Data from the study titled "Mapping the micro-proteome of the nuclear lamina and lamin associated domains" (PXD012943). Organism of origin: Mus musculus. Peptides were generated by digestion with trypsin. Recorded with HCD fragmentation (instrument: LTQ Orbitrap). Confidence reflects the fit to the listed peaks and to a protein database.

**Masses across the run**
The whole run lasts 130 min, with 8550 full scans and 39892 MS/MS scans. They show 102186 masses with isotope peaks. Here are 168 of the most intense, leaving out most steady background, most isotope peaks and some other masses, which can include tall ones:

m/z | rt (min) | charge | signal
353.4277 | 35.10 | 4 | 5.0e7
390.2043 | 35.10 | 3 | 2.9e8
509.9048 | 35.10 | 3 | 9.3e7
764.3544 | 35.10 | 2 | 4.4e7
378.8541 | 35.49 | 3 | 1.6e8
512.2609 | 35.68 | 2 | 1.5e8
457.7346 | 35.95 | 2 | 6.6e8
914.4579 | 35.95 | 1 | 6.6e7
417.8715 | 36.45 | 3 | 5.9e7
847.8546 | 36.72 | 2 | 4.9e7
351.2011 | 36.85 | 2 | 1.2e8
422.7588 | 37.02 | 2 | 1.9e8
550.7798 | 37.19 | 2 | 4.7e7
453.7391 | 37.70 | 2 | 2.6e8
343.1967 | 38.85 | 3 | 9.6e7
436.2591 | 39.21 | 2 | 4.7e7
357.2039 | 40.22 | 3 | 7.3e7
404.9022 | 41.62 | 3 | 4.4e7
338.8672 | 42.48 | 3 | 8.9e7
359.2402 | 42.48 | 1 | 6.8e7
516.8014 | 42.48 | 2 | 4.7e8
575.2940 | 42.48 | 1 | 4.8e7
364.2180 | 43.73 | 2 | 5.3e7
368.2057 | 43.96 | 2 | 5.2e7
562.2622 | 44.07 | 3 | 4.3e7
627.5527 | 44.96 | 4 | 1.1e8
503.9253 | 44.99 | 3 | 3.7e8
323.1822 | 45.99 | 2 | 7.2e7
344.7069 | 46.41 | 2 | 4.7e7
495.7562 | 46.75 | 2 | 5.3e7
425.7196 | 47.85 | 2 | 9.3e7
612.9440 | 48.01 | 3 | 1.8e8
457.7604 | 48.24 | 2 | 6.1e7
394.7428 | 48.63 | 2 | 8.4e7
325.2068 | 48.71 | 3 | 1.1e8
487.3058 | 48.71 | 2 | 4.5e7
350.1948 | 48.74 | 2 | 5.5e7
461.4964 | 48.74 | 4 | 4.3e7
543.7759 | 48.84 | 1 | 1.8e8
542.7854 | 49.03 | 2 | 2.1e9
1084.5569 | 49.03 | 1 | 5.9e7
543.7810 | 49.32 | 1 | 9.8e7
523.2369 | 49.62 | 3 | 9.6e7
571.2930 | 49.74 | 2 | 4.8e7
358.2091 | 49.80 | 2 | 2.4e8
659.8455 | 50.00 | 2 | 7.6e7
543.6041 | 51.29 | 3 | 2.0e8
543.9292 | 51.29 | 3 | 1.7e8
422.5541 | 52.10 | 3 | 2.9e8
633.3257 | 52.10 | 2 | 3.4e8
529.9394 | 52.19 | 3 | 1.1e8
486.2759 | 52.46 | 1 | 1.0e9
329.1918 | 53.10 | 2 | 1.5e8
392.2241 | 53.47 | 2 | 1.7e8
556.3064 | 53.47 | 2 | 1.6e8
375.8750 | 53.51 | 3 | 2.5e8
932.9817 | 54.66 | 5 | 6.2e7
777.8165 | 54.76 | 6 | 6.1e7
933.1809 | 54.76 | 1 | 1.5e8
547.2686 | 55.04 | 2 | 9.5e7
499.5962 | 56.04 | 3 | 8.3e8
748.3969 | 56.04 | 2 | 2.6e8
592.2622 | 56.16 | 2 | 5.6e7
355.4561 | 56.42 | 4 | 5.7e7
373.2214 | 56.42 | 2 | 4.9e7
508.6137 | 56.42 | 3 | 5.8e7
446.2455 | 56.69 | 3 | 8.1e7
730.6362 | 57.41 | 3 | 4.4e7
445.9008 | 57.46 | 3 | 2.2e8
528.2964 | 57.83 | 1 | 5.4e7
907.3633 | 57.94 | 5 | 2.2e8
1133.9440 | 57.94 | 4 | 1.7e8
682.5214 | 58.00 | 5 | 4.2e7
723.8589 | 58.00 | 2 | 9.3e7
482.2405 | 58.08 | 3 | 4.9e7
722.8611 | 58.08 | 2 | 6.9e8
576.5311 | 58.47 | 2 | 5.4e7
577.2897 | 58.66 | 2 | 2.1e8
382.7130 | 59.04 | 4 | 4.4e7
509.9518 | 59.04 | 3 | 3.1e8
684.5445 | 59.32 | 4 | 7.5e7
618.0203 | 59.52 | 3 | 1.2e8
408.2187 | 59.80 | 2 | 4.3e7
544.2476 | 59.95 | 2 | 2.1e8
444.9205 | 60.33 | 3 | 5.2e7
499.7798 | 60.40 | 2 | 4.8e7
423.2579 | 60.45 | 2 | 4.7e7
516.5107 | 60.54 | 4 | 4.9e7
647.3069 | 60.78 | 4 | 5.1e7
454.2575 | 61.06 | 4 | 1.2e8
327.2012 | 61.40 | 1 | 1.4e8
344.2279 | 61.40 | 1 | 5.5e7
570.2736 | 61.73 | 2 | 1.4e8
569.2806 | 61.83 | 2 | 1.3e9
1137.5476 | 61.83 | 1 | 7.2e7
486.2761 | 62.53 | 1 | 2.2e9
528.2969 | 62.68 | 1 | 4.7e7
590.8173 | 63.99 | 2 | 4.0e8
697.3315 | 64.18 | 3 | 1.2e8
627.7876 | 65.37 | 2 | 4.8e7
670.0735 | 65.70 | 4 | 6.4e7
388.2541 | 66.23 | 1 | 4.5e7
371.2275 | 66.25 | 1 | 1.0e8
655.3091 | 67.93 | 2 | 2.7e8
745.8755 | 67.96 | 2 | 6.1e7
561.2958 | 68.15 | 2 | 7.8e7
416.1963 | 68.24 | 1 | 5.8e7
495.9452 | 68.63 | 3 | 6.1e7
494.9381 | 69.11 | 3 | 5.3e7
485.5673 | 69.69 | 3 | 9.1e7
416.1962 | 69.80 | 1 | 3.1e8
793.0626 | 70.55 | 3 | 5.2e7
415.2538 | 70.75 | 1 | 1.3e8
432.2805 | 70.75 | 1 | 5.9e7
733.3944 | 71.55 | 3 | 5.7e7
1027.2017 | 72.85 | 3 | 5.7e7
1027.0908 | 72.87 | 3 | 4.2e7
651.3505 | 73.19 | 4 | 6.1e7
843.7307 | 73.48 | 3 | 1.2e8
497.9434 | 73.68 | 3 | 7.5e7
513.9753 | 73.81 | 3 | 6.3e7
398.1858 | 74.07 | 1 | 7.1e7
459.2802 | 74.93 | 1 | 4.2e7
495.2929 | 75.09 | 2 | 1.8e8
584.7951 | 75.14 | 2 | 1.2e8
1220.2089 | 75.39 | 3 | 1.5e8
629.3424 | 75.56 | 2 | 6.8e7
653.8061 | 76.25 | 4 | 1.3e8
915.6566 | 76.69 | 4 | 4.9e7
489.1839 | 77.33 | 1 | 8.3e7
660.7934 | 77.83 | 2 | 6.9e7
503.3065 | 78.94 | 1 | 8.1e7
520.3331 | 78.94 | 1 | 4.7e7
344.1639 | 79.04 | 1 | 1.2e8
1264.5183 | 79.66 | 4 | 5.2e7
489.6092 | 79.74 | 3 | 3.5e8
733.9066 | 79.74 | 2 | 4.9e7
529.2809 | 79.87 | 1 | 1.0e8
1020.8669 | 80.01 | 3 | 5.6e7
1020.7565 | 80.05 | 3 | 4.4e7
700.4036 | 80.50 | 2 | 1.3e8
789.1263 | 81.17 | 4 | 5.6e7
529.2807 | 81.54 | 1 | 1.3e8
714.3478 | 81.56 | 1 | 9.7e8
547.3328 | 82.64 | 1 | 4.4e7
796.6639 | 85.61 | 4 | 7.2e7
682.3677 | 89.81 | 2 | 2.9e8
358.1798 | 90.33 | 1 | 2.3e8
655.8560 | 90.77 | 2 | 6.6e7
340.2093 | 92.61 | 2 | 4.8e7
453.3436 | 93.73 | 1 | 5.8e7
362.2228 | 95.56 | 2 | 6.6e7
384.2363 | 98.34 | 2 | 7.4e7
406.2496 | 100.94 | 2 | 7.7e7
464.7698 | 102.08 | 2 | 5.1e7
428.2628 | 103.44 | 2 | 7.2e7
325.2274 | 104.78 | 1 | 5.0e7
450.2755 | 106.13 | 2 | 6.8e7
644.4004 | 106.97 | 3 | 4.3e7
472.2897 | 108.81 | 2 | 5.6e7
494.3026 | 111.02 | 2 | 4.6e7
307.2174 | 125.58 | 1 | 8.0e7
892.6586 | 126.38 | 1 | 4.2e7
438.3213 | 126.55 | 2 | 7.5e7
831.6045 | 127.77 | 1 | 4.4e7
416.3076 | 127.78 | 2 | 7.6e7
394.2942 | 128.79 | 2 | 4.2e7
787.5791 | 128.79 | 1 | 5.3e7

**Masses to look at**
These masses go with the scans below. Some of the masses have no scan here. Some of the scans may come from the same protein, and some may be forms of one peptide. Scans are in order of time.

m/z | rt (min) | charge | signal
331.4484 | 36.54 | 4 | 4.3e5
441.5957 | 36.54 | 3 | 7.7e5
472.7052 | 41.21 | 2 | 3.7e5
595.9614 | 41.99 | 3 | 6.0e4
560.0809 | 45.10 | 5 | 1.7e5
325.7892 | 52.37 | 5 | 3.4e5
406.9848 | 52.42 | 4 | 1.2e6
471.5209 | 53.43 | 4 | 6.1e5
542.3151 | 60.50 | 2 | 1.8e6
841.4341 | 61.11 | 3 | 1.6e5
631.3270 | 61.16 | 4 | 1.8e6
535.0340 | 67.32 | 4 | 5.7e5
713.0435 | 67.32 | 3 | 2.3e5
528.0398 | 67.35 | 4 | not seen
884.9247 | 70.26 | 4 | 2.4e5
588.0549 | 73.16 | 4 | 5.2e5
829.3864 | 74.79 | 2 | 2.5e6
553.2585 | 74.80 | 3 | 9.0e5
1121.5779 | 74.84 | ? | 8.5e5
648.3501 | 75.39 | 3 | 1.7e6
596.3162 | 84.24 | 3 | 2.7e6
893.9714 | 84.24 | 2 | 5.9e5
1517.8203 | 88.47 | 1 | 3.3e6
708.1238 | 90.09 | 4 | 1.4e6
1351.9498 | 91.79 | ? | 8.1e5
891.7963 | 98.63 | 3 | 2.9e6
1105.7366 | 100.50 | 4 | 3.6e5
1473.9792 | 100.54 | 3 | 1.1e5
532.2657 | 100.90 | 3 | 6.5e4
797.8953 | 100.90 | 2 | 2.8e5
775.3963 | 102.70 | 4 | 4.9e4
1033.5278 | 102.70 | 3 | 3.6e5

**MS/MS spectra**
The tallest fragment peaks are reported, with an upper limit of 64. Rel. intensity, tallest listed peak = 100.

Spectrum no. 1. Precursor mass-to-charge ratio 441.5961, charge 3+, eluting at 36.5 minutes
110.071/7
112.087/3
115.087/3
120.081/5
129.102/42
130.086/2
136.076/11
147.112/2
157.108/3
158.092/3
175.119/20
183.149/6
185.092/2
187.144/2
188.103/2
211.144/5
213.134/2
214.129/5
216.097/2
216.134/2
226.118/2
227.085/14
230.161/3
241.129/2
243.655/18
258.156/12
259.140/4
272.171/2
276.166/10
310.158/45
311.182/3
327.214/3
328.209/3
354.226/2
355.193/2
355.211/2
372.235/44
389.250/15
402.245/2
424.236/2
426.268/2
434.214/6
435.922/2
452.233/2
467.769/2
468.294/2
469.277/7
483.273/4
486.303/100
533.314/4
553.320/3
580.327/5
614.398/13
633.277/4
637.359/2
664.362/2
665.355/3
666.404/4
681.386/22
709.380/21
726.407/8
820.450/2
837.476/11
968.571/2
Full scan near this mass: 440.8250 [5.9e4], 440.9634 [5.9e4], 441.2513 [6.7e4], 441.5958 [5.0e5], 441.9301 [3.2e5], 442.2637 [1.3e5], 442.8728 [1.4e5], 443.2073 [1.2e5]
Matched peaks: y1 = 175.119, y2 = 276.166, y3 = 389.250, y4 = 486.303, y4²⁺ = 243.655, y5 = 614.398, y6 = 968.571, y7²⁺ = 533.314, b2 = 258.156, b3 = 355.211, b4 = 709.380, b4²⁺ = 355.193, b5 = 837.476, b6²⁺ = 467.769, y1-H2O = 157.108, y1-NH3 = 158.092, y2-NH3 = 259.140, y4-H2O = 468.294, y4-NH3 = 469.277, b2-NH3 = 241.129, b5-NH3 = 820.450, a2 = 230.161, a3 = 327.214, a4 = 681.386, p-NH3³⁺ = 435.922, PL-CO internal = 183.149, PL internal = 211.144, PK(+226.08)-CO internal = 424.236, PK(+226.08) internal = 452.233, K(+226.08)K internal = 483.273, PK(+226.08)K internal = 580.327, immonium R-NH3 = 112.087
Leading candidate: RTPK(+226.08)KPLTR (90%)

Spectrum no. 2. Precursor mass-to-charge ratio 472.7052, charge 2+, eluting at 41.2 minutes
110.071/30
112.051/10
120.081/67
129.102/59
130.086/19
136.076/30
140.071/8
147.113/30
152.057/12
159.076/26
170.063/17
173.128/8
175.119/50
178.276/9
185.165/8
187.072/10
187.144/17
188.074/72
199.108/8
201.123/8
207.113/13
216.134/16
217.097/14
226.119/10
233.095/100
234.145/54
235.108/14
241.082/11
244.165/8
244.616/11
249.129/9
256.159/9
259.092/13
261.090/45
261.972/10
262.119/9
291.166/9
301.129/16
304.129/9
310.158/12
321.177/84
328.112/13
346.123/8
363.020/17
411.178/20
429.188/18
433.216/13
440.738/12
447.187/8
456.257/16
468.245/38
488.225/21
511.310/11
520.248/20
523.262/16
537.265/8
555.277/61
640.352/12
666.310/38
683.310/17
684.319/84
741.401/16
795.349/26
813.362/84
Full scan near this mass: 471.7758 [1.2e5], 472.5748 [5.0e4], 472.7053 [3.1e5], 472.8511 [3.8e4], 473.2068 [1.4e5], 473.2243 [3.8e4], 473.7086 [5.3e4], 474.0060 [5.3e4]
Matched peaks: y1 = 147.113, y2 = 234.145, y3 = 321.177, y4 = 468.245, y5 = 555.277, y6 = 684.319, y7 = 813.362, b2 = 261.090, y1-H2O = 129.102, y1-NH3 = 130.086, y2-H2O = 216.134, y5-H2O = 537.265, y6-H2O = 666.310, y7-H2O = 795.349, a2 = 233.095, SF-CO internal = 207.113, SF-H2O internal = 217.097, SF internal = 235.108, EE-H2O internal = 241.082, EE internal = 259.092, EES-H2O internal = 328.112, EES internal = 346.123, immonium F = 120.081
Leading candidate: MEESFSSK (99%)

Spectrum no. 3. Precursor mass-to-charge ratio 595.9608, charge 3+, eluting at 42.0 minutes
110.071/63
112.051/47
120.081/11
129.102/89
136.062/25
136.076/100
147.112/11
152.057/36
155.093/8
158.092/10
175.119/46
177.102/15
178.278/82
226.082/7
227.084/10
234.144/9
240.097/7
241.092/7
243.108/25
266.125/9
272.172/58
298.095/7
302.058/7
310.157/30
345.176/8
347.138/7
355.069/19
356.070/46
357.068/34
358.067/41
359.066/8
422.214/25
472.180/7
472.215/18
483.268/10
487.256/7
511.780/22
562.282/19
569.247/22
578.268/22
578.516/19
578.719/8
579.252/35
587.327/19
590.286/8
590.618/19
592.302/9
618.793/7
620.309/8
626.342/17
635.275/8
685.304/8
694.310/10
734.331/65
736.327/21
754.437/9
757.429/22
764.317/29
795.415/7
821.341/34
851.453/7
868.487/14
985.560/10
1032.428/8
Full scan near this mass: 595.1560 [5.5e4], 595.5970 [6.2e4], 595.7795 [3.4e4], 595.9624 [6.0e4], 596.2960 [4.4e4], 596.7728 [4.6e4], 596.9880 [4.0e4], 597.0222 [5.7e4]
Matched peaks: y1 = 175.119, y2 = 272.172, y3 = 626.342, y4 = 754.437, y5 = 868.487, y6²⁺ = 483.268, y7²⁺ = 511.780, b4 = 472.215, b5 = 635.275, b6 = 764.317, b7 = 821.341, b9 = 1032.428, y1-NH3 = 158.092, y5-NH3 = 851.453, a6 = 736.327, p-NH3³⁺ = 590.286, immonium Y = 136.076
Leading candidate: GREEYEGPNKK(+226.08)PR (85%)

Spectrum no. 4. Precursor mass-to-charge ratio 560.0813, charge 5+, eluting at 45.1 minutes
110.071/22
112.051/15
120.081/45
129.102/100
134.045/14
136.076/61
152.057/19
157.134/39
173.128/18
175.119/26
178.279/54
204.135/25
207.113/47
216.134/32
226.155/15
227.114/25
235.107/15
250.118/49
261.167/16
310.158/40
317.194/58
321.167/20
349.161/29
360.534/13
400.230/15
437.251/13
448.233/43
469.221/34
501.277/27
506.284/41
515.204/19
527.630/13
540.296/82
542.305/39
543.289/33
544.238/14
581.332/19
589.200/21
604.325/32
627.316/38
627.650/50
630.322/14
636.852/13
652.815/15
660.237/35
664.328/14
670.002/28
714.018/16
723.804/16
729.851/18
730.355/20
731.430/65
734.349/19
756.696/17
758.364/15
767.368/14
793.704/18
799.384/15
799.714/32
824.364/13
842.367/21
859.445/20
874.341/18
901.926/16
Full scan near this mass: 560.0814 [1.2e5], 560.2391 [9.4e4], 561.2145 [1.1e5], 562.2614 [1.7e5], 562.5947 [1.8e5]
Matched peaks: y1 = 175.119, y4 = 506.284, y6 = 731.430, y10²⁺ = 540.296, y10³⁺ = 360.534, y12²⁺ = 604.325, y20³⁺ = 630.322, b3 = 469.221, b5²⁺ = 349.161, b13²⁺ = 652.815, b15²⁺ = 729.851, PGGPK internal = 437.251, immonium H = 110.071, b15²⁺+i = 730.355
Leading candidate: GGK(+226.08)MPGGPKPGGGPGMGAPGGHPKPPHR (30%)

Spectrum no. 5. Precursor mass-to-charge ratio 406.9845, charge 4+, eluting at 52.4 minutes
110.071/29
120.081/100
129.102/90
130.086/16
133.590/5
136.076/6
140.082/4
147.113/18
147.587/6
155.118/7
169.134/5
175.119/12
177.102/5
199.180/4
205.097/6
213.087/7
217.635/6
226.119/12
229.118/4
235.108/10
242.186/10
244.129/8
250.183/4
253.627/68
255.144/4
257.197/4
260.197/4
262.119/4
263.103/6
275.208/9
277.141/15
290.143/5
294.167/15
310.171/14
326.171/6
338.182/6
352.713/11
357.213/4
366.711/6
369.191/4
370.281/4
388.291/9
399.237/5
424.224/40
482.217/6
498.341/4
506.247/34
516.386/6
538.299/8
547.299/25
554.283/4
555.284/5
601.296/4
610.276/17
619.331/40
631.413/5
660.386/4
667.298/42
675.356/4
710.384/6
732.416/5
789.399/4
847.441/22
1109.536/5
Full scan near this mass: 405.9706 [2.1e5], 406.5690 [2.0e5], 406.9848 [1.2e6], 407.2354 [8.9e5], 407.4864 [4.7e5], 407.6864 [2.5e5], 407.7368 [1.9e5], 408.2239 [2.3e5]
Matched peaks: y1 = 147.113, y2 = 275.208, y3 = 388.291, y4 = 516.386, y5 = 631.413, b2 = 294.167, b2²⁺ = 147.587, b4 = 506.247, b4²⁺ = 253.627, b5 = 619.331, b5²⁺ = 310.171, b6 = 732.416, b6²⁺ = 366.711, b7 = 847.441, b7²⁺ = 424.224, b9 = 1109.536, y1-H2O = 129.102, y1-NH3 = 130.086, y2-H2O = 257.197, y3-H2O = 370.281, y4-NH3²⁺ = 250.183, b2-NH3 = 277.141, PD internal = 213.087, DL internal = 229.118, DF-CO internal = 235.108, KL internal = 242.186, DK internal = 244.129, DF internal = 263.103, PDL internal = 326.171, DKL internal = 357.213, PDLID internal = 554.283, immonium H = 110.071, immonium F = 120.081
Leading candidate: HRPDLIDFDKLKK (99%)

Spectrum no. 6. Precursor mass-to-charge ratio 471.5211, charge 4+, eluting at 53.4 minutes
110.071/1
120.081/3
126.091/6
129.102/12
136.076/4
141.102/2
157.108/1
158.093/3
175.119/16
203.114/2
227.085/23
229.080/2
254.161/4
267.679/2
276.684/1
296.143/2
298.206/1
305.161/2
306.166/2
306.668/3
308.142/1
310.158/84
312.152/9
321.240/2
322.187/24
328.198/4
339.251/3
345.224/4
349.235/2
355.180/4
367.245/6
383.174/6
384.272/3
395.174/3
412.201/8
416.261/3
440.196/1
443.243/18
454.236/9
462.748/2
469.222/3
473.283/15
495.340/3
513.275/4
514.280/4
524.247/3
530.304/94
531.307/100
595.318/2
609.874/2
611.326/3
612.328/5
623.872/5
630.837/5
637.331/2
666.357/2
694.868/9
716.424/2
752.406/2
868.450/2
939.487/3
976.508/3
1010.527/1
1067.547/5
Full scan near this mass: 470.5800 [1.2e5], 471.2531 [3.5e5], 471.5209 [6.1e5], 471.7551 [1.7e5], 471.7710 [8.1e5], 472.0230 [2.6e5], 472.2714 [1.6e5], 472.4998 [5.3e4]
Matched peaks: y1 = 175.119, y2 = 322.187, y4 = 524.247, y5 = 637.331, y8 = 976.508, y10²⁺ = 595.318, y11²⁺ = 630.837, y12²⁺ = 666.357, y13²⁺ = 694.868, b2 = 254.161, b3 = 367.245, b4 = 495.340, b5²⁺ = 276.684, b12²⁺ = 623.872, y1-H2O = 157.108, y1-NH3 = 158.093, y2-NH3 = 305.161, b3-H2O = 349.235, b5-H2O²⁺ = 267.679, a3 = 339.251, KGAA internal = 328.198, immonium F = 120.081
Leading candidate: RPIKGAAGRPLELSDFR (99%)

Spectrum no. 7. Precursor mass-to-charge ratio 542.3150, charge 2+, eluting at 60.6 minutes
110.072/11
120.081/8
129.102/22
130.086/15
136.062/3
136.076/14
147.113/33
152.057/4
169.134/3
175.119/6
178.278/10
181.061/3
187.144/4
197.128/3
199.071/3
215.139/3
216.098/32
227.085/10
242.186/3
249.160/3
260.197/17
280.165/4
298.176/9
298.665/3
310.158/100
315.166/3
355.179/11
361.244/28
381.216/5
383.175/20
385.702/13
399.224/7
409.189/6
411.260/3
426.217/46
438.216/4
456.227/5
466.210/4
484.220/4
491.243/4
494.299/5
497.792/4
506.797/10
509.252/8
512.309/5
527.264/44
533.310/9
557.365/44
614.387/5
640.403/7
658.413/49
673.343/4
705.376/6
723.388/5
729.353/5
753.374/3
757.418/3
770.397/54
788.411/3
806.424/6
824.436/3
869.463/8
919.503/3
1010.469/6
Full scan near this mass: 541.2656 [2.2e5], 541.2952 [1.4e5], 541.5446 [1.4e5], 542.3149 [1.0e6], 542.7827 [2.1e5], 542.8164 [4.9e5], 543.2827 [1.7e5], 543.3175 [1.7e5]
Matched peaks: y1 = 147.113, y2 = 260.197, y3 = 361.244, y5 = 557.365, y6 = 658.413, y7²⁺ = 506.797, b2 = 426.217, b3 = 527.264, b5 = 723.388, b6 = 824.436, y1-H2O = 129.102, y1-NH3 = 130.086, y2-H2O = 242.186, y6-H2O = 640.403, y7-H2O²⁺ = 497.792, b2-NH3 = 409.189, b3-H2O = 509.252, b5-H2O = 705.376, b6-H2O = 806.424, b7-H2O = 919.503, p-H2O²⁺ = 533.310, PV-CO internal = 169.134, TL-CO internal = 187.144, PV internal = 197.128, TL internal = 215.139, TPV-H2O internal = 280.165, TPV internal = 298.176, TPVT internal = 399.224, PVTL internal = 411.260, K(+226.08)T-H2O internal = 438.216, K(+226.08)T internal = 456.227
Leading candidate: AK(+226.08)TPVTLK (90%)

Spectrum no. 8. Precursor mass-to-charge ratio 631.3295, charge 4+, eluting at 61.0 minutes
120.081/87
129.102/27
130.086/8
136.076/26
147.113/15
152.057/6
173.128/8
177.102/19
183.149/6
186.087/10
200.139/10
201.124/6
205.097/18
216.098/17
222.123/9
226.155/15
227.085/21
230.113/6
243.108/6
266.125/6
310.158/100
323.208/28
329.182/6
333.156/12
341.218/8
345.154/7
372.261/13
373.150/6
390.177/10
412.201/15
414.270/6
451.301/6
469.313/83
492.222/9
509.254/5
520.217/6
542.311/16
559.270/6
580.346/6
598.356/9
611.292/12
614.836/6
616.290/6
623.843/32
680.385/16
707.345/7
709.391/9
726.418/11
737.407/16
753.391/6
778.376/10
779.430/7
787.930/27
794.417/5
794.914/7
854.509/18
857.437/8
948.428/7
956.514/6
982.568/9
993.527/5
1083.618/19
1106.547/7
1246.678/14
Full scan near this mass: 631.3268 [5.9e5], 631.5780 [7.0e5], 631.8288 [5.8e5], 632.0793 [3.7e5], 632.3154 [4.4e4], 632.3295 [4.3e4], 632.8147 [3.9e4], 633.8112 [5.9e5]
Matched peaks: y1 = 147.113, y4 = 414.270, y6²⁺ = 329.182, y8 = 857.437, y9 = 956.514, y15²⁺ = 794.417, y19²⁺ = 993.527, b2 = 266.125, y1-H2O = 129.102, y1-NH3 = 130.086, b7-H2O = 707.345, b11-NH3 = 1106.547, y15²⁺+i = 794.914
Leading candidate: HQTVASTPLTSVTDKVAENEPAVK (90%)

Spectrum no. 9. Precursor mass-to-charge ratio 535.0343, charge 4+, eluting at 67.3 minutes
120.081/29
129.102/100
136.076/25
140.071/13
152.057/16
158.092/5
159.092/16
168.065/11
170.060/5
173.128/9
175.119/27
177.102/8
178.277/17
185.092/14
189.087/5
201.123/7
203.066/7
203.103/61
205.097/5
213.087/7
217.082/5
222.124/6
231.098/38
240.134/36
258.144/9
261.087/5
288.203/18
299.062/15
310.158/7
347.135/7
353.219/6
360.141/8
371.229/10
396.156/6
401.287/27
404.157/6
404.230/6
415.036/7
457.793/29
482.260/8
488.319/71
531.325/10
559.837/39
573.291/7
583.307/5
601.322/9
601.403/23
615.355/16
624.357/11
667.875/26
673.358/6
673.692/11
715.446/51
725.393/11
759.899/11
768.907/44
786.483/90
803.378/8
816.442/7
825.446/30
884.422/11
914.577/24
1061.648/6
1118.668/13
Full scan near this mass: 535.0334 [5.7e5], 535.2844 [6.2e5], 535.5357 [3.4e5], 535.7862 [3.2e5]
Matched peaks: y1 = 175.119, y2 = 288.203, y3 = 401.287, y4 = 488.319, y5 = 601.403, y6 = 715.446, y7 = 786.483, y8 = 914.577, y8²⁺ = 457.793, y9 = 1061.648, y9²⁺ = 531.325, y10 = 1118.668, y10²⁺ = 559.837, y11²⁺ = 624.357, y12²⁺ = 667.875, y13²⁺ = 725.393, y14²⁺ = 768.907, y15²⁺ = 825.446, b2 = 231.098, b3 = 360.141, b5 = 601.322, b7 = 803.378, y1-NH3 = 158.092, y11-H2O²⁺ = 615.355, y14-H2O²⁺ = 759.899, y15-H2O²⁺ = 816.442, b2-H2O = 213.087, b5-H2O = 583.307, a2 = 203.103, IS-CO internal = 173.128, GF-CO internal = 177.102, SE-CO internal = 189.087, IS internal = 201.123, SD internal = 203.066, GF internal = 205.097, SE internal = 217.082, EK-H2O internal = 240.134, EK internal = 258.144, EKI-H2O internal = 353.219, EKI internal = 371.229, GFKA internal = 404.230, immonium F = 120.081
Leading candidate: TEEKISDSEGFKANLSLLR (99%)

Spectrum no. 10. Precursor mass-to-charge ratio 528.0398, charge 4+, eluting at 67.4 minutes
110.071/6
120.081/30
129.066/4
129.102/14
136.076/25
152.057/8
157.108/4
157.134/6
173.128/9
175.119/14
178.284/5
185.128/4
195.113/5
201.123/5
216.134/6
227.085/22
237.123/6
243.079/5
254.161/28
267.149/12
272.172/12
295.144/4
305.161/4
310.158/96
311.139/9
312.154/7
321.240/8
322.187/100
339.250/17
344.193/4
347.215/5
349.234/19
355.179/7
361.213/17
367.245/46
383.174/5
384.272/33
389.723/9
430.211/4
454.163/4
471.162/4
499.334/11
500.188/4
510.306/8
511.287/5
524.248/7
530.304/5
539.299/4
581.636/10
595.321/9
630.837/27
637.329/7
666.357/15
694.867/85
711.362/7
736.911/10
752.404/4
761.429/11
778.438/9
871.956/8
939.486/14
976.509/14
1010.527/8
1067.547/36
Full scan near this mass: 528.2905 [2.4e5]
Relative to scan 6, the neutral mass is about 226.07 Da heavier. The peaks in common include scan 6's y2, y4, y5, y8, y10²⁺, y11²⁺, y12²⁺ and y13²⁺. Moved by the same mass, divided by the ion's charge: scan 6's b5²⁺ to 389.723, b12²⁺ to 736.911.
Matched peaks: y1 = 175.119, y2 = 322.187, y4 = 524.248, y5 = 637.329, y8 = 976.509, y10²⁺ = 595.321, y11²⁺ = 630.837, y12²⁺ = 666.357, y13²⁺ = 694.867, y14²⁺ = 871.956, y14³⁺ = 581.636, b2 = 254.161, b3 = 367.245, b4²⁺ = 361.213, b5 = 778.438, b5²⁺ = 389.723, b12²⁺ = 736.911, y1-H2O = 157.108, y2-NH3 = 305.161, b3-H2O = 349.234, a3 = 339.250, GA internal = 129.066, LS-CO internal = 173.128, LS internal = 201.123, immonium F = 120.081
Leading candidate: RPIK(+226.08)GAAGRPLELSDFR (90%)

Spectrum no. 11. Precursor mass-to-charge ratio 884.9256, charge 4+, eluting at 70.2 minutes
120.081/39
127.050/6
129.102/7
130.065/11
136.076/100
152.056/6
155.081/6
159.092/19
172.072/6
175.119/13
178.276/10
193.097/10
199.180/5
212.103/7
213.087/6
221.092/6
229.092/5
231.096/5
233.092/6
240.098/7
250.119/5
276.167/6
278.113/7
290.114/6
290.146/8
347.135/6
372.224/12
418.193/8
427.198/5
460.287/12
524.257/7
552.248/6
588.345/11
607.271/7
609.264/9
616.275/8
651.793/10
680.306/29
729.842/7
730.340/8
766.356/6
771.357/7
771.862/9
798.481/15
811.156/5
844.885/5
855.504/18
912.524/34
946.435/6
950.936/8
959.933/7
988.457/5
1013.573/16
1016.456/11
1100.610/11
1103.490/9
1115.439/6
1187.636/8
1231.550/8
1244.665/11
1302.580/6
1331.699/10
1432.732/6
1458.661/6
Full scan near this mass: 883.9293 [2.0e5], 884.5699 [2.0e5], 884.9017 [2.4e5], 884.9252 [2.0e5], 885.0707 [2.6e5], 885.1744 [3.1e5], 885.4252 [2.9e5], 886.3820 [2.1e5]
Matched peaks: y1 = 175.119, y2 = 276.167, y4 = 460.287, y5 = 588.345, y7 = 798.481, y8 = 855.504, y9 = 912.524, y10 = 1013.573, y11 = 1100.610, y12 = 1187.636, y13 = 1244.665, y14 = 1331.699, y15 = 1432.732, b4 = 524.257, b6 = 766.356, b7²⁺ = 427.198, b8 = 1016.456, b9 = 1103.490, b9²⁺ = 552.248, b10 = 1231.550, b10²⁺ = 616.275, b11 = 1302.580, b11²⁺ = 651.793, b12²⁺ = 680.306, b13 = 1458.661, b13²⁺ = 729.842, b15²⁺ = 844.885, b17²⁺ = 959.933, y3-NH3 = 372.224, b7-H2O²⁺ = 418.193, b10-H2O²⁺ = 607.271, b14-H2O²⁺ = 771.357, a8 = 988.457, GP internal = 155.081, GGP internal = 212.103, TE-H2O internal = 213.087, TE internal = 231.096, immonium Y = 136.076, immonium W = 159.092, b13²⁺+i = 730.340, b14-H2O²⁺+i = 771.862
Leading candidate: RTEHNQSYSQAGVTETEWTSGSSTGGPLQALTR (99%)

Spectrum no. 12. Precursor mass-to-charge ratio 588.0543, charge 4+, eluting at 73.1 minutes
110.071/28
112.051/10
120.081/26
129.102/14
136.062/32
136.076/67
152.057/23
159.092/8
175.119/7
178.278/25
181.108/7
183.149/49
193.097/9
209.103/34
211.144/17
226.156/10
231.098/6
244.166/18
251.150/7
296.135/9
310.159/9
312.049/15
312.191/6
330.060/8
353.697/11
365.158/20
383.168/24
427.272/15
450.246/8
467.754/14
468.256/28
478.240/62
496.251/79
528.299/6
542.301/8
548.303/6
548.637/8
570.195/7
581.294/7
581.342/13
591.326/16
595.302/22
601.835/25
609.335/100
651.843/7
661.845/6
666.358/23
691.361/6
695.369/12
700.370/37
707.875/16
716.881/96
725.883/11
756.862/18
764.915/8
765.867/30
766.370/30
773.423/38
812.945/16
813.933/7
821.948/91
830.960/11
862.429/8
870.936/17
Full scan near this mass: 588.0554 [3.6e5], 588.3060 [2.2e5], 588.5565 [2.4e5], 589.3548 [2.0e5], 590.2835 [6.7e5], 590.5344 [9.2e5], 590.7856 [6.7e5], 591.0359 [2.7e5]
Matched peaks: y2 = 244.166, y12²⁺ = 765.867, y14²⁺ = 870.936, b2 = 209.103, b3 = 296.135, b4 = 383.168, b5 = 496.251, b6 = 609.335, b7²⁺ = 353.697, y1-H2O = 129.102, y2-H2O = 226.156, y7-H3PO4²⁺ = 427.272, y9-H3PO4²⁺ = 528.299, y10-H3PO4²⁺ = 601.835, y11-H3PO4²⁺ = 666.358, y12-H3PO4²⁺ = 716.881, y12-H2O²⁺ = 756.862, y13-H3PO4²⁺ = 773.423, y14-H3PO4²⁺ = 821.948, y14-NH3²⁺ = 862.429, b4-H2O = 365.158, b5-H2O = 478.240, b6-H2O = 591.326, a2 = 181.108, a5 = 468.256, a6 = 581.342, LP-CO internal = 183.149, LP internal = 211.144, TE internal = 231.098, PIT internal = 312.191, immonium H = 110.071, immonium F = 120.081, y12²⁺+i = 766.370
Leading candidate: HASSILPITEFSDITRRT(+79.97)PK (80%) / HASSILPITEFSDIT(+79.97)RRTPK (10%) / HASSILPITEFS(+79.97)DITRRTPK (5%)
Too few site-determining ions to place the modification firmly.

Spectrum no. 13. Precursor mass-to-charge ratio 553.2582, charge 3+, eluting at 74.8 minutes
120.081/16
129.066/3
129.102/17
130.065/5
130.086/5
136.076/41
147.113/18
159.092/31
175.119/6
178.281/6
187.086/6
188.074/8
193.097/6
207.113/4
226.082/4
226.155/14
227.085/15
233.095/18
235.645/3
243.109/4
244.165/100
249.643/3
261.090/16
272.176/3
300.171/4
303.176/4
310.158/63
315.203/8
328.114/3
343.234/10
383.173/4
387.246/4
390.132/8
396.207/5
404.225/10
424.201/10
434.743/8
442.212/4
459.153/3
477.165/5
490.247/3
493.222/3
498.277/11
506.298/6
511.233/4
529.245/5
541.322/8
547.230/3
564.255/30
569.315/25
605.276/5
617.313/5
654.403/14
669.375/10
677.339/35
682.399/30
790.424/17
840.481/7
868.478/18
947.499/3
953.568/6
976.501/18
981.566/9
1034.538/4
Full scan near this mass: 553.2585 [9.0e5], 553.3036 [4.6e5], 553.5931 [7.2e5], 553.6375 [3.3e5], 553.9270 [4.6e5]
Against scan 2, the neutral mass is about 713.36 Da heavier. Shared peaks include scan 2's b2 and y1. Shifted by that mass: scan 2's y2 to 947.499 (y6 here), y3 to 1034.538 (y7 here).
Matched peaks: y1 = 147.113, y2 = 244.165, y3 = 343.234, y4 = 506.298, y6 = 947.499, y7 = 1034.538, b2 = 261.090, b3 = 390.132, b4 = 477.165, y1-H2O = 129.102, y1-NH3 = 130.086, y2-H2O = 226.155, b4-H2O = 459.153, a2 = 233.095, SSK(+226.08)-H2O internal = 511.233, SSK(+226.08) internal = 529.245, SK(+226.08)Y internal = 605.276, K(+226.08)YV internal = 617.313, immonium F = 120.081, immonium Y = 136.076
Leading candidate: MEESFSSK(+226.08)YVPK (90%)

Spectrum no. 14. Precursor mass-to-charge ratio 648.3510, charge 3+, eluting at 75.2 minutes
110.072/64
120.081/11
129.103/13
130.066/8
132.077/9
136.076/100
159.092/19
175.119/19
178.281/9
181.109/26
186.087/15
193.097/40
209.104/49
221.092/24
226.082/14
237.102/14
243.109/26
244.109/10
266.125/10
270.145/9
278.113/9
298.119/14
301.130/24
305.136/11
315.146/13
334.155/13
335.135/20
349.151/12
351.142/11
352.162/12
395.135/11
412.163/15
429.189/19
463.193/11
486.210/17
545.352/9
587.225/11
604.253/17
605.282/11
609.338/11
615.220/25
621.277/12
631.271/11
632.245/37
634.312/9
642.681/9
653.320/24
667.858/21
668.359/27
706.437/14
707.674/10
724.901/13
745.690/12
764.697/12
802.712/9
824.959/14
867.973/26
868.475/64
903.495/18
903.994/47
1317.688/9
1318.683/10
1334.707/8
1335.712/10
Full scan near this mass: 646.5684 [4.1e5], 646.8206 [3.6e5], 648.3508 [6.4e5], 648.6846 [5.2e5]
Matched peaks: y1 = 175.119, y4 = 545.352, y11 = 1334.707, y11²⁺ = 667.858, y15²⁺ = 867.973, y16²⁺ = 903.495, b2 = 209.104, b6 = 609.338, y11-NH3 = 1317.688, a2 = 181.109, p-NH3³⁺ = 642.681, immonium H = 110.072, immonium F = 120.081, y11²⁺+i = 668.359, y11-NH3+i = 1318.683, y11+i = 1335.712
Leading candidate: HASSILPITEFSDITRR (90%)

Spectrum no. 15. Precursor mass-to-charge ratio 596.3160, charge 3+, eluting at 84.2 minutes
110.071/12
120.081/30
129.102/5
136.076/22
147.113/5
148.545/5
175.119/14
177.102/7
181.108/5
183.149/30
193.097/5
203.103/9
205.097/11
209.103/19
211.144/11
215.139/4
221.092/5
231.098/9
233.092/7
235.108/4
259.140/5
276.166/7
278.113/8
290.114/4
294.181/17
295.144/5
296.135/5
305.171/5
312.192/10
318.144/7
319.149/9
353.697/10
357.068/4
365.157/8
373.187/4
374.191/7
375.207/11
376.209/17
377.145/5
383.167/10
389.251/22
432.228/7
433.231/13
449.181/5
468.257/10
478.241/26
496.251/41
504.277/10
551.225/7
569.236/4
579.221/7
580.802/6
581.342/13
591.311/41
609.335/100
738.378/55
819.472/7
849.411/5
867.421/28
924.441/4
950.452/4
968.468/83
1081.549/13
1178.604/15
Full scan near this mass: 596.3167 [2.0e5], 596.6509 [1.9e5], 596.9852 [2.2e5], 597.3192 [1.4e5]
Relative to scan 14, this peptide measures about 156.10 Da lighter. Shared peaks include that scan's b2, b6 and y1. Shifted by that mass: that scan's y4 to 389.251 (y3 here), y11 to 1178.604 (y10 here).
Matched peaks: y1 = 175.119, y2 = 276.166, y3 = 389.251, y4 = 504.277, y5 = 591.311, y6 = 738.378, y7 = 867.421, y8 = 968.468, y9 = 1081.549, y10 = 1178.604, b2 = 209.103, b3 = 296.135, b4 = 383.167, b5 = 496.251, b6 = 609.335, b6²⁺ = 305.171, b7²⁺ = 353.697, b8 = 819.472, y2-NH3 = 259.140, y7-H2O = 849.411, y8-H2O = 950.452, y10-H2O²⁺ = 580.802, b4-H2O = 365.157, b5-H2O = 478.241, a2 = 181.108, a5 = 468.257, a6 = 581.342, LP-CO internal = 183.149, TE-CO internal = 203.103, LP internal = 211.144, IT internal = 215.139, TE internal = 231.098, FS internal = 235.108, PIT-H2O internal = 294.181, PIT internal = 312.192, immonium H = 110.071, immonium F = 120.081
Leading candidate: HASSILPITEFSDITR (99%)

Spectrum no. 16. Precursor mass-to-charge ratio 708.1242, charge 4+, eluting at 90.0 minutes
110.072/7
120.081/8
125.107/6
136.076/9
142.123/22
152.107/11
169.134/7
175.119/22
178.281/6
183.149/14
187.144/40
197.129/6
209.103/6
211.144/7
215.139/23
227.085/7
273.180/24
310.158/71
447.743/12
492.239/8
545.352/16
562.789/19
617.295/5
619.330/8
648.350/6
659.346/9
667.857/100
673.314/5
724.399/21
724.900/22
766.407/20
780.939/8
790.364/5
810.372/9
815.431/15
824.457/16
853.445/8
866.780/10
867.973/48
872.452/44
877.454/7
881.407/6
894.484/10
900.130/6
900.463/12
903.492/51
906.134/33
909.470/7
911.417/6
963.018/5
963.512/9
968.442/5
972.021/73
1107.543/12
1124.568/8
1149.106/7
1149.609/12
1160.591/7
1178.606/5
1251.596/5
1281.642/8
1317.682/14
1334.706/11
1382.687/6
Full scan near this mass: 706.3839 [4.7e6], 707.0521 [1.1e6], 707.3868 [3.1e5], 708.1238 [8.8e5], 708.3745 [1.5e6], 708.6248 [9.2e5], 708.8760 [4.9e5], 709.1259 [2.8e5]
Against scan 14, this peptide measures about 886.44 Da heavier. Recurring here: that scan's y1, y4, y11, y11²⁺, y15²⁺ and y16²⁺.
Matched peaks: y1 = 175.119, y4 = 545.352, y4²⁺ = 273.180, y7 = 894.484, y7²⁺ = 447.743, y9 = 1124.568, y9²⁺ = 562.789, y10²⁺ = 619.330, y11 = 1334.706, y11²⁺ = 667.857, y12²⁺ = 724.399, y13²⁺ = 780.939, y14²⁺ = 824.457, y15²⁺ = 867.973, y16²⁺ = 903.492, y17²⁺ = 972.021, y17³⁺ = 648.350, y18²⁺ = 1149.106, y18³⁺ = 766.407, y19³⁺ = 815.431, y21³⁺ = 872.452, y22³⁺ = 906.134, b2 = 215.139, b11 = 1382.687, y7-NH3 = 877.454, y9-NH3 = 1107.543, y11-NH3 = 1317.682, y11-NH3²⁺ = 659.346, y17-H2O²⁺ = 963.018, y17-NH3²⁺ = 963.512, b2-H2O = 197.129, b10-H2O = 1251.596, a2 = 187.144, LP-CO internal = 183.149, HA internal = 209.103, LP internal = 211.144, K(+226.08)H internal = 492.239, GNFK(+226.08) internal = 673.314, immonium H = 110.072, immonium F = 120.081, y12²⁺+i = 724.900, y18²⁺+i = 1149.609
Leading candidate: LTGNFK(+226.08)HASSILPITEFSDITRR (90%)

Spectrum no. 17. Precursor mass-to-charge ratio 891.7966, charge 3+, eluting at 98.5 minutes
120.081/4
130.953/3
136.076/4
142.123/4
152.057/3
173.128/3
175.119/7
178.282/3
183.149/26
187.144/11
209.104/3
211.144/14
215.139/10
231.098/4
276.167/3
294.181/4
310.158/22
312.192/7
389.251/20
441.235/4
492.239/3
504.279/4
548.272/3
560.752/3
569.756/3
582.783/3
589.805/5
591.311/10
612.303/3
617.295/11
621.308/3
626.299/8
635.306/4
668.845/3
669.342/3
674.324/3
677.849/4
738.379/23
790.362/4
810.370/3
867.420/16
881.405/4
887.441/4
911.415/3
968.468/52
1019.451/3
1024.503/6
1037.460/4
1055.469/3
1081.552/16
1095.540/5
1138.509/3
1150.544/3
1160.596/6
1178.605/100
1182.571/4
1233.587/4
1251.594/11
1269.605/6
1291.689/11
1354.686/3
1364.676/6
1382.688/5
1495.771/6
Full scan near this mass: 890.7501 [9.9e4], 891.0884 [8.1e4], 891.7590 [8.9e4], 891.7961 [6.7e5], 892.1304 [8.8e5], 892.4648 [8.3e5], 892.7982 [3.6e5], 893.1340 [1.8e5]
Relative to scan 16, the neutral mass is about 156.10 Da lighter. Shared peaks include scan 16's b2, b11 and y1. Shifted by that mass, divided by the ion's charge: scan 16's y4 to 389.251 (y3 here), y7 to 738.379 (y6 here), y9 to 968.468 (y8 here), y11 to 1178.605 (y10 here), y11²⁺ to 589.805 (y10²⁺ here).
Matched peaks: y1 = 175.119, y2 = 276.167, y3 = 389.251, y4 = 504.279, y5 = 591.311, y6 = 738.379, y7 = 867.420, y8 = 968.468, y9 = 1081.552, y10 = 1178.605, y10²⁺ = 589.805, y11 = 1291.689, b2 = 215.139, b6 = 887.441, b7 = 1024.503, b8 = 1095.540, b8²⁺ = 548.272, b9 = 1182.571, b10 = 1269.605, b10²⁺ = 635.306, b11 = 1382.688, b12 = 1495.771, y10-H2O = 1160.596, b9-H2O²⁺ = 582.783, b10-H2O = 1251.594, b10-H2O²⁺ = 626.299, b11-H2O = 1364.676, a2 = 187.144, a11 = 1354.686, LP-CO internal = 183.149, HA internal = 209.104, LP internal = 211.144, TE internal = 231.098, PIT-H2O internal = 294.181, PIT internal = 312.192, PITE internal = 441.235, K(+226.08)H internal = 492.239, immonium F = 120.081
Leading candidate: LTGNFK(+226.08)HASSILPITEFSDITR (90%)

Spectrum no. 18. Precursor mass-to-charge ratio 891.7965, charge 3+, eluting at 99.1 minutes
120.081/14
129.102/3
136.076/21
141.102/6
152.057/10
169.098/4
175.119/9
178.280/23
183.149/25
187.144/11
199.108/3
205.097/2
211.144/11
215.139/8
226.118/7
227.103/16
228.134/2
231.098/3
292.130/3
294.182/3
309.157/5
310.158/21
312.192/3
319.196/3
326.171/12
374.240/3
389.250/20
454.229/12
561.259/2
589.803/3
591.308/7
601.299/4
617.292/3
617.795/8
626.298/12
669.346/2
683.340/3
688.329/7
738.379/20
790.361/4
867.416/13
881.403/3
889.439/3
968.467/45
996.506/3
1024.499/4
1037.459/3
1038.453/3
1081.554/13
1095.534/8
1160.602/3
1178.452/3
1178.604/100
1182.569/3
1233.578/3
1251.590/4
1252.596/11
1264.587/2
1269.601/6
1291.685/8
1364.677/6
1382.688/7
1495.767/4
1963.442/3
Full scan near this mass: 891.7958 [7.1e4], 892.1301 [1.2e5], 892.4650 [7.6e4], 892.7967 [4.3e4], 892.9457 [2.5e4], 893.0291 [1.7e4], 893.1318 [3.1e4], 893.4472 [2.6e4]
Same precursor as scan 17. Recurring here: scan 17's y5, y6, y7, y8, y9, y10, y10²⁺ and y11.
Matched peaks: y1 = 175.119, y3 = 389.250, y5 = 591.308, y6 = 738.379, y7 = 867.416, y8 = 968.467, y9 = 1081.554, y10 = 1178.604, y10²⁺ = 589.803, y11 = 1291.685, b2 = 215.139, b7 = 1024.499, b8 = 1095.534, b9 = 1182.569, b10 = 1269.601, b11 = 1382.688, b12 = 1495.767, y10-H2O = 1160.602, b10-H2O = 1251.590, b10-H2O²⁺ = 626.298, b11-H2O = 1364.677, b11-NH3²⁺ = 683.340, a2 = 187.144, a7 = 996.506, LP-CO internal = 183.149, LP internal = 211.144, TE internal = 231.098, PIT-H2O internal = 294.182, PIT internal = 312.192, immonium F = 120.081
Leading candidate: LTGNFK(+226.08)HASSILPITEFSDITR (90%)

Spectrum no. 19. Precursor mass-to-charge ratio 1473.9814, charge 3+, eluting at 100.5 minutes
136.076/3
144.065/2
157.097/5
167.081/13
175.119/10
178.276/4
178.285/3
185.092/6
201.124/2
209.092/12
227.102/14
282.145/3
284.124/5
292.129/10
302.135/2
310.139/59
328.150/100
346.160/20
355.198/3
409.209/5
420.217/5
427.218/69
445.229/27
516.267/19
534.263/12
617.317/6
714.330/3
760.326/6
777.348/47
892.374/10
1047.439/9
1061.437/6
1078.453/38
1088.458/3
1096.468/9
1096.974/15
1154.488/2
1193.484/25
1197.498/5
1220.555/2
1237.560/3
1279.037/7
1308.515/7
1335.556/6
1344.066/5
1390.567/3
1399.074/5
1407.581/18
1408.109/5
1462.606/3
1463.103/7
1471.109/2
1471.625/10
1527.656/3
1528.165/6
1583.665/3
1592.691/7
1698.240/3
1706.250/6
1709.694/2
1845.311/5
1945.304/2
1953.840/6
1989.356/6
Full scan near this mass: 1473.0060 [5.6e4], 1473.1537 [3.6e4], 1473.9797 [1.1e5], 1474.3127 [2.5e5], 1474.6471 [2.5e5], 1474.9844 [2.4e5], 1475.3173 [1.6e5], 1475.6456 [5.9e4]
Matched peaks: y1 = 175.119, y4 = 420.217, y5 = 534.263, y7 = 777.348, y8 = 892.374, y9 = 1078.453, y10 = 1193.484, y11 = 1308.515, y12 = 1407.581, y18²⁺ = 1096.468, y20²⁺ = 1197.498, y21²⁺ = 1279.037, y24²⁺ = 1471.109, y25²⁺ = 1527.656, b1 = 144.065, b3 = 346.160, b4 = 445.229, b5 = 516.267, b6 = 617.317, b11 = 1237.560, y7-NH3 = 760.326, y9-NH3 = 1061.437, y12-NH3 = 1390.567, y24-NH3²⁺ = 1462.606, y26-NH3²⁺ = 1583.665, b2-H2O = 227.102, b3-H2O = 328.150, b4-H2O = 427.218, b7-H2O = 714.330, TV internal = 201.124, SDV-H2O internal = 284.124, QY internal = 292.129, SDV internal = 302.135, immonium Y = 136.076, y18²⁺+i = 1096.974, y24-NH3²⁺+i = 1463.103, y25²⁺+i = 1528.165
Leading candidate: (+42.01)-TTTVATDYDNIEIQQQYSDVNNRWDVDDWDNENSSAR (99%)

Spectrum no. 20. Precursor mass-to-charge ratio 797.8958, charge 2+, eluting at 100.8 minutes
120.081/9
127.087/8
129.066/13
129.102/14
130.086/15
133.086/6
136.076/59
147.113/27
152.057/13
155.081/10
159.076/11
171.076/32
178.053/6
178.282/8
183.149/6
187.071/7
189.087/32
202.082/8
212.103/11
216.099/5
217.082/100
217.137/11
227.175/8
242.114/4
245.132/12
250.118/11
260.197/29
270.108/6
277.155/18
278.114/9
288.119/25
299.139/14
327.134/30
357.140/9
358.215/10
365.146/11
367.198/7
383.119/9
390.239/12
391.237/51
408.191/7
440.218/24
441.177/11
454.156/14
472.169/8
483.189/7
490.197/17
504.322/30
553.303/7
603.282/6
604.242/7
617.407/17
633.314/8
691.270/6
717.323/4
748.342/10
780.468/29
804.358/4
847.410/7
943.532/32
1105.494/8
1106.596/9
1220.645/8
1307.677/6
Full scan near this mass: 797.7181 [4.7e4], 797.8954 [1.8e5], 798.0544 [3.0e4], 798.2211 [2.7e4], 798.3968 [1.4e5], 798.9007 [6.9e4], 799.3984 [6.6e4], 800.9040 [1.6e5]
Matched peaks: y1 = 147.113, y2 = 260.197, y3 = 391.237, y4 = 504.322, y5 = 617.407, y6 = 780.468, y7 = 943.532, y8 = 1106.596, y9 = 1220.645, y10 = 1307.677, b2 = 217.082, b3 = 288.119, y1-H2O = 129.102, y1-NH3 = 130.086, b3-H2O = 270.108, b4-H2O = 357.140, b5-NH3 = 472.169, a2 = 189.087, AS internal = 159.076, DA internal = 187.071, SN internal = 202.082, IM-CO internal = 217.137, LI internal = 227.175, IM internal = 245.132, NY-CO internal = 250.118, YL internal = 277.155, NY internal = 278.114, YY-CO internal = 299.139, YY internal = 327.134, LIM internal = 358.215, SNY internal = 365.146, YLI internal = 390.239, YYL internal = 440.218, NYY internal = 441.177, YYY internal = 490.197, YYLI internal = 553.303, YYYL internal = 603.282, NYYY internal = 604.242, immonium Y = 136.076
Leading candidate: TDASNYYYLIMLK (99%)

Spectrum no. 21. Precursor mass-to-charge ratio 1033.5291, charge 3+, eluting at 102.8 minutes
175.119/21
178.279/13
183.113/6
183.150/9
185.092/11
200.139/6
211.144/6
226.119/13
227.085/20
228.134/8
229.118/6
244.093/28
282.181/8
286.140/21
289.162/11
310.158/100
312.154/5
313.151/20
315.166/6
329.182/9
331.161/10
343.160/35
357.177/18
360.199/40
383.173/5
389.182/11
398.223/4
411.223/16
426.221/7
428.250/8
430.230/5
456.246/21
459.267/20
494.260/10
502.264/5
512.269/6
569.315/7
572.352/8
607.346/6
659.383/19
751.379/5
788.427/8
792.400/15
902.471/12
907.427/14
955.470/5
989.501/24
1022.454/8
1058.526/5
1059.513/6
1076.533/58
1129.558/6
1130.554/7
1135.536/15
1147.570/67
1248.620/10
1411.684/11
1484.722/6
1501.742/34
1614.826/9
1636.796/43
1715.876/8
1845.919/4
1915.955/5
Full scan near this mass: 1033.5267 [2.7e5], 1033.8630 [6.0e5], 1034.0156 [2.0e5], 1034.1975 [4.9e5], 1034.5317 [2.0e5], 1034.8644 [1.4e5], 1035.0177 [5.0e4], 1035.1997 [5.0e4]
Matched peaks: y1 = 175.119, y2 = 289.162, y3 = 360.199, y4 = 459.267, y5 = 572.352, y6 = 659.383, y7 = 788.427, y8 = 902.471, y9 = 989.501, y10 = 1076.533, y11 = 1147.570, y12 = 1501.742, y12²⁺ = 751.379, y13 = 1614.826, y14 = 1715.876, y16 = 1915.955, b2 = 229.118, b3 = 286.140, b4 = 357.177, b5 = 456.246, y10-H2O = 1058.526, y10-NH3 = 1059.513, y11-H2O = 1129.558, b10-H2O = 955.470, a4 = 329.182, a5 = 428.250, PI-CO internal = 183.150, PI internal = 211.144, GAV internal = 228.134, NE internal = 244.093, PIA internal = 282.181, DGAV internal = 343.160, PIAE internal = 411.223, PIAET internal = 512.269, TIK(+226.08) internal = 569.315, y11-H2O+i = 1130.554
Leading candidate: IDGAVISESTPIAETIK(+226.08)ASSNESLVANR (90%)

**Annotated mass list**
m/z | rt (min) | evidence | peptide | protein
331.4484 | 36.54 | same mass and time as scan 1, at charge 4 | RTPK(+226.08)KPLTR | Tmpo
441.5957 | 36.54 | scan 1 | RTPK(+226.08)KPLTR | Tmpo
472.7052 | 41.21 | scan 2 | MEESFSSK | Tmpo
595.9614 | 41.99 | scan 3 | GREEYEGPNKK(+226.08)PR | Sfpq
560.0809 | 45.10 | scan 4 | GGK(+226.08)MPGGPKPGGGPGMGAPGGHPKPPHR (only a guess) | Sfpq, if the peptide is right
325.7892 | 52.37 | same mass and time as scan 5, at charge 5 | HRPDLIDFDKLKK | Sptbn1
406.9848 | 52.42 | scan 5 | HRPDLIDFDKLKK | Sptbn1
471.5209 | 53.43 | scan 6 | RPIKGAAGRPLELSDFR | Tmpo
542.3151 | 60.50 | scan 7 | AK(+226.08)TPVTLK | Tmpo
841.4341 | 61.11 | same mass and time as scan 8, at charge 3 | HQTVASTPLTSVTDKVAENEPAVK | Anln
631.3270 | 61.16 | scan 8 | HQTVASTPLTSVTDKVAENEPAVK | Anln
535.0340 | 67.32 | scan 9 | TEEKISDSEGFKANLSLLR | Sfpq
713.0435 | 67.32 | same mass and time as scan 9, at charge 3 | TEEKISDSEGFKANLSLLR | Sfpq
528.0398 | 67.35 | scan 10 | RPIK(+226.08)GAAGRPLELSDFR | Tmpo
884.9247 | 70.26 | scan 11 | RTEHNQSYSQAGVTETEWTSGSSTGGPLQALTR | Tmpo
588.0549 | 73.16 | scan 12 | HASSILPITEFSDITRRT(+79.97)PK (site uncertain) | Tmpo
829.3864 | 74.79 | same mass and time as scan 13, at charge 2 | MEESFSSK(+226.08)YVPK | Tmpo
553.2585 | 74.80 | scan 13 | MEESFSSK(+226.08)YVPK | Tmpo
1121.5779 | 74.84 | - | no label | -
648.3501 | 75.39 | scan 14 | HASSILPITEFSDITRR | Tmpo
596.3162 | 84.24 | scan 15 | HASSILPITEFSDITR | Tmpo
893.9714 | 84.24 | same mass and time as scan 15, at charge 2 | HASSILPITEFSDITR | Tmpo
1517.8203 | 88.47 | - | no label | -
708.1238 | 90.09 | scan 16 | LTGNFK(+226.08)HASSILPITEFSDITRR | Tmpo
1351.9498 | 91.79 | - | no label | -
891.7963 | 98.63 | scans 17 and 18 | LTGNFK(+226.08)HASSILPITEFSDITR | Tmpo
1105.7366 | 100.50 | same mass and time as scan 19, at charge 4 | (+42.01)-TTTVATDYDNIEIQQQYSDVNNRWDVDDWDNENSSAR | Sptbn1
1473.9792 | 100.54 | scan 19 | (+42.01)-TTTVATDYDNIEIQQQYSDVNNRWDVDDWDNENSSAR | Sptbn1
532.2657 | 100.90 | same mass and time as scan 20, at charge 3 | TDASNYYYLIMLK | Anln
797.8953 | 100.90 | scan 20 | TDASNYYYLIMLK | Anln
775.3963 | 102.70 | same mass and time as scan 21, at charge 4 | IDGAVISESTPIAETIK(+226.08)ASSNESLVANR | Tmpo
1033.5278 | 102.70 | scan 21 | IDGAVISESTPIAETIK(+226.08)ASSNESLVANR | Tmpo

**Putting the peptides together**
- Scans 1, 2, 6, 7, 10, 11, 12, 13, 14, 15, 16, 17, 18 and 21: 12 peptides of Lamina-associated polypeptide 2, isoforms beta/delta/epsilon/gamma (Tmpo, Q61029). These scans cover residues 205-212, 215-247, 269-327 and 364-392 of its 452 residues.
- Scans 3 and 9: 2 peptides of Splicing factor, proline- and glutamine-rich (Sfpq, Q8VIJ6). These scans cover residues 260-278 and 686-698 of its 699 residues. Scan 4 may belong here too.
- Scans 5 and 19: 2 peptides of Spectrin beta chain, non-erythrocytic 1 (Sptbn1, Q62261). These scans cover residues 2-38 and 215-227 of its 2363 residues.
- Scans 8 and 20: 2 peptides of Anillin (Anln, Q8K298). These scans cover residues 472-495 and 822-834 of its 1121 residues.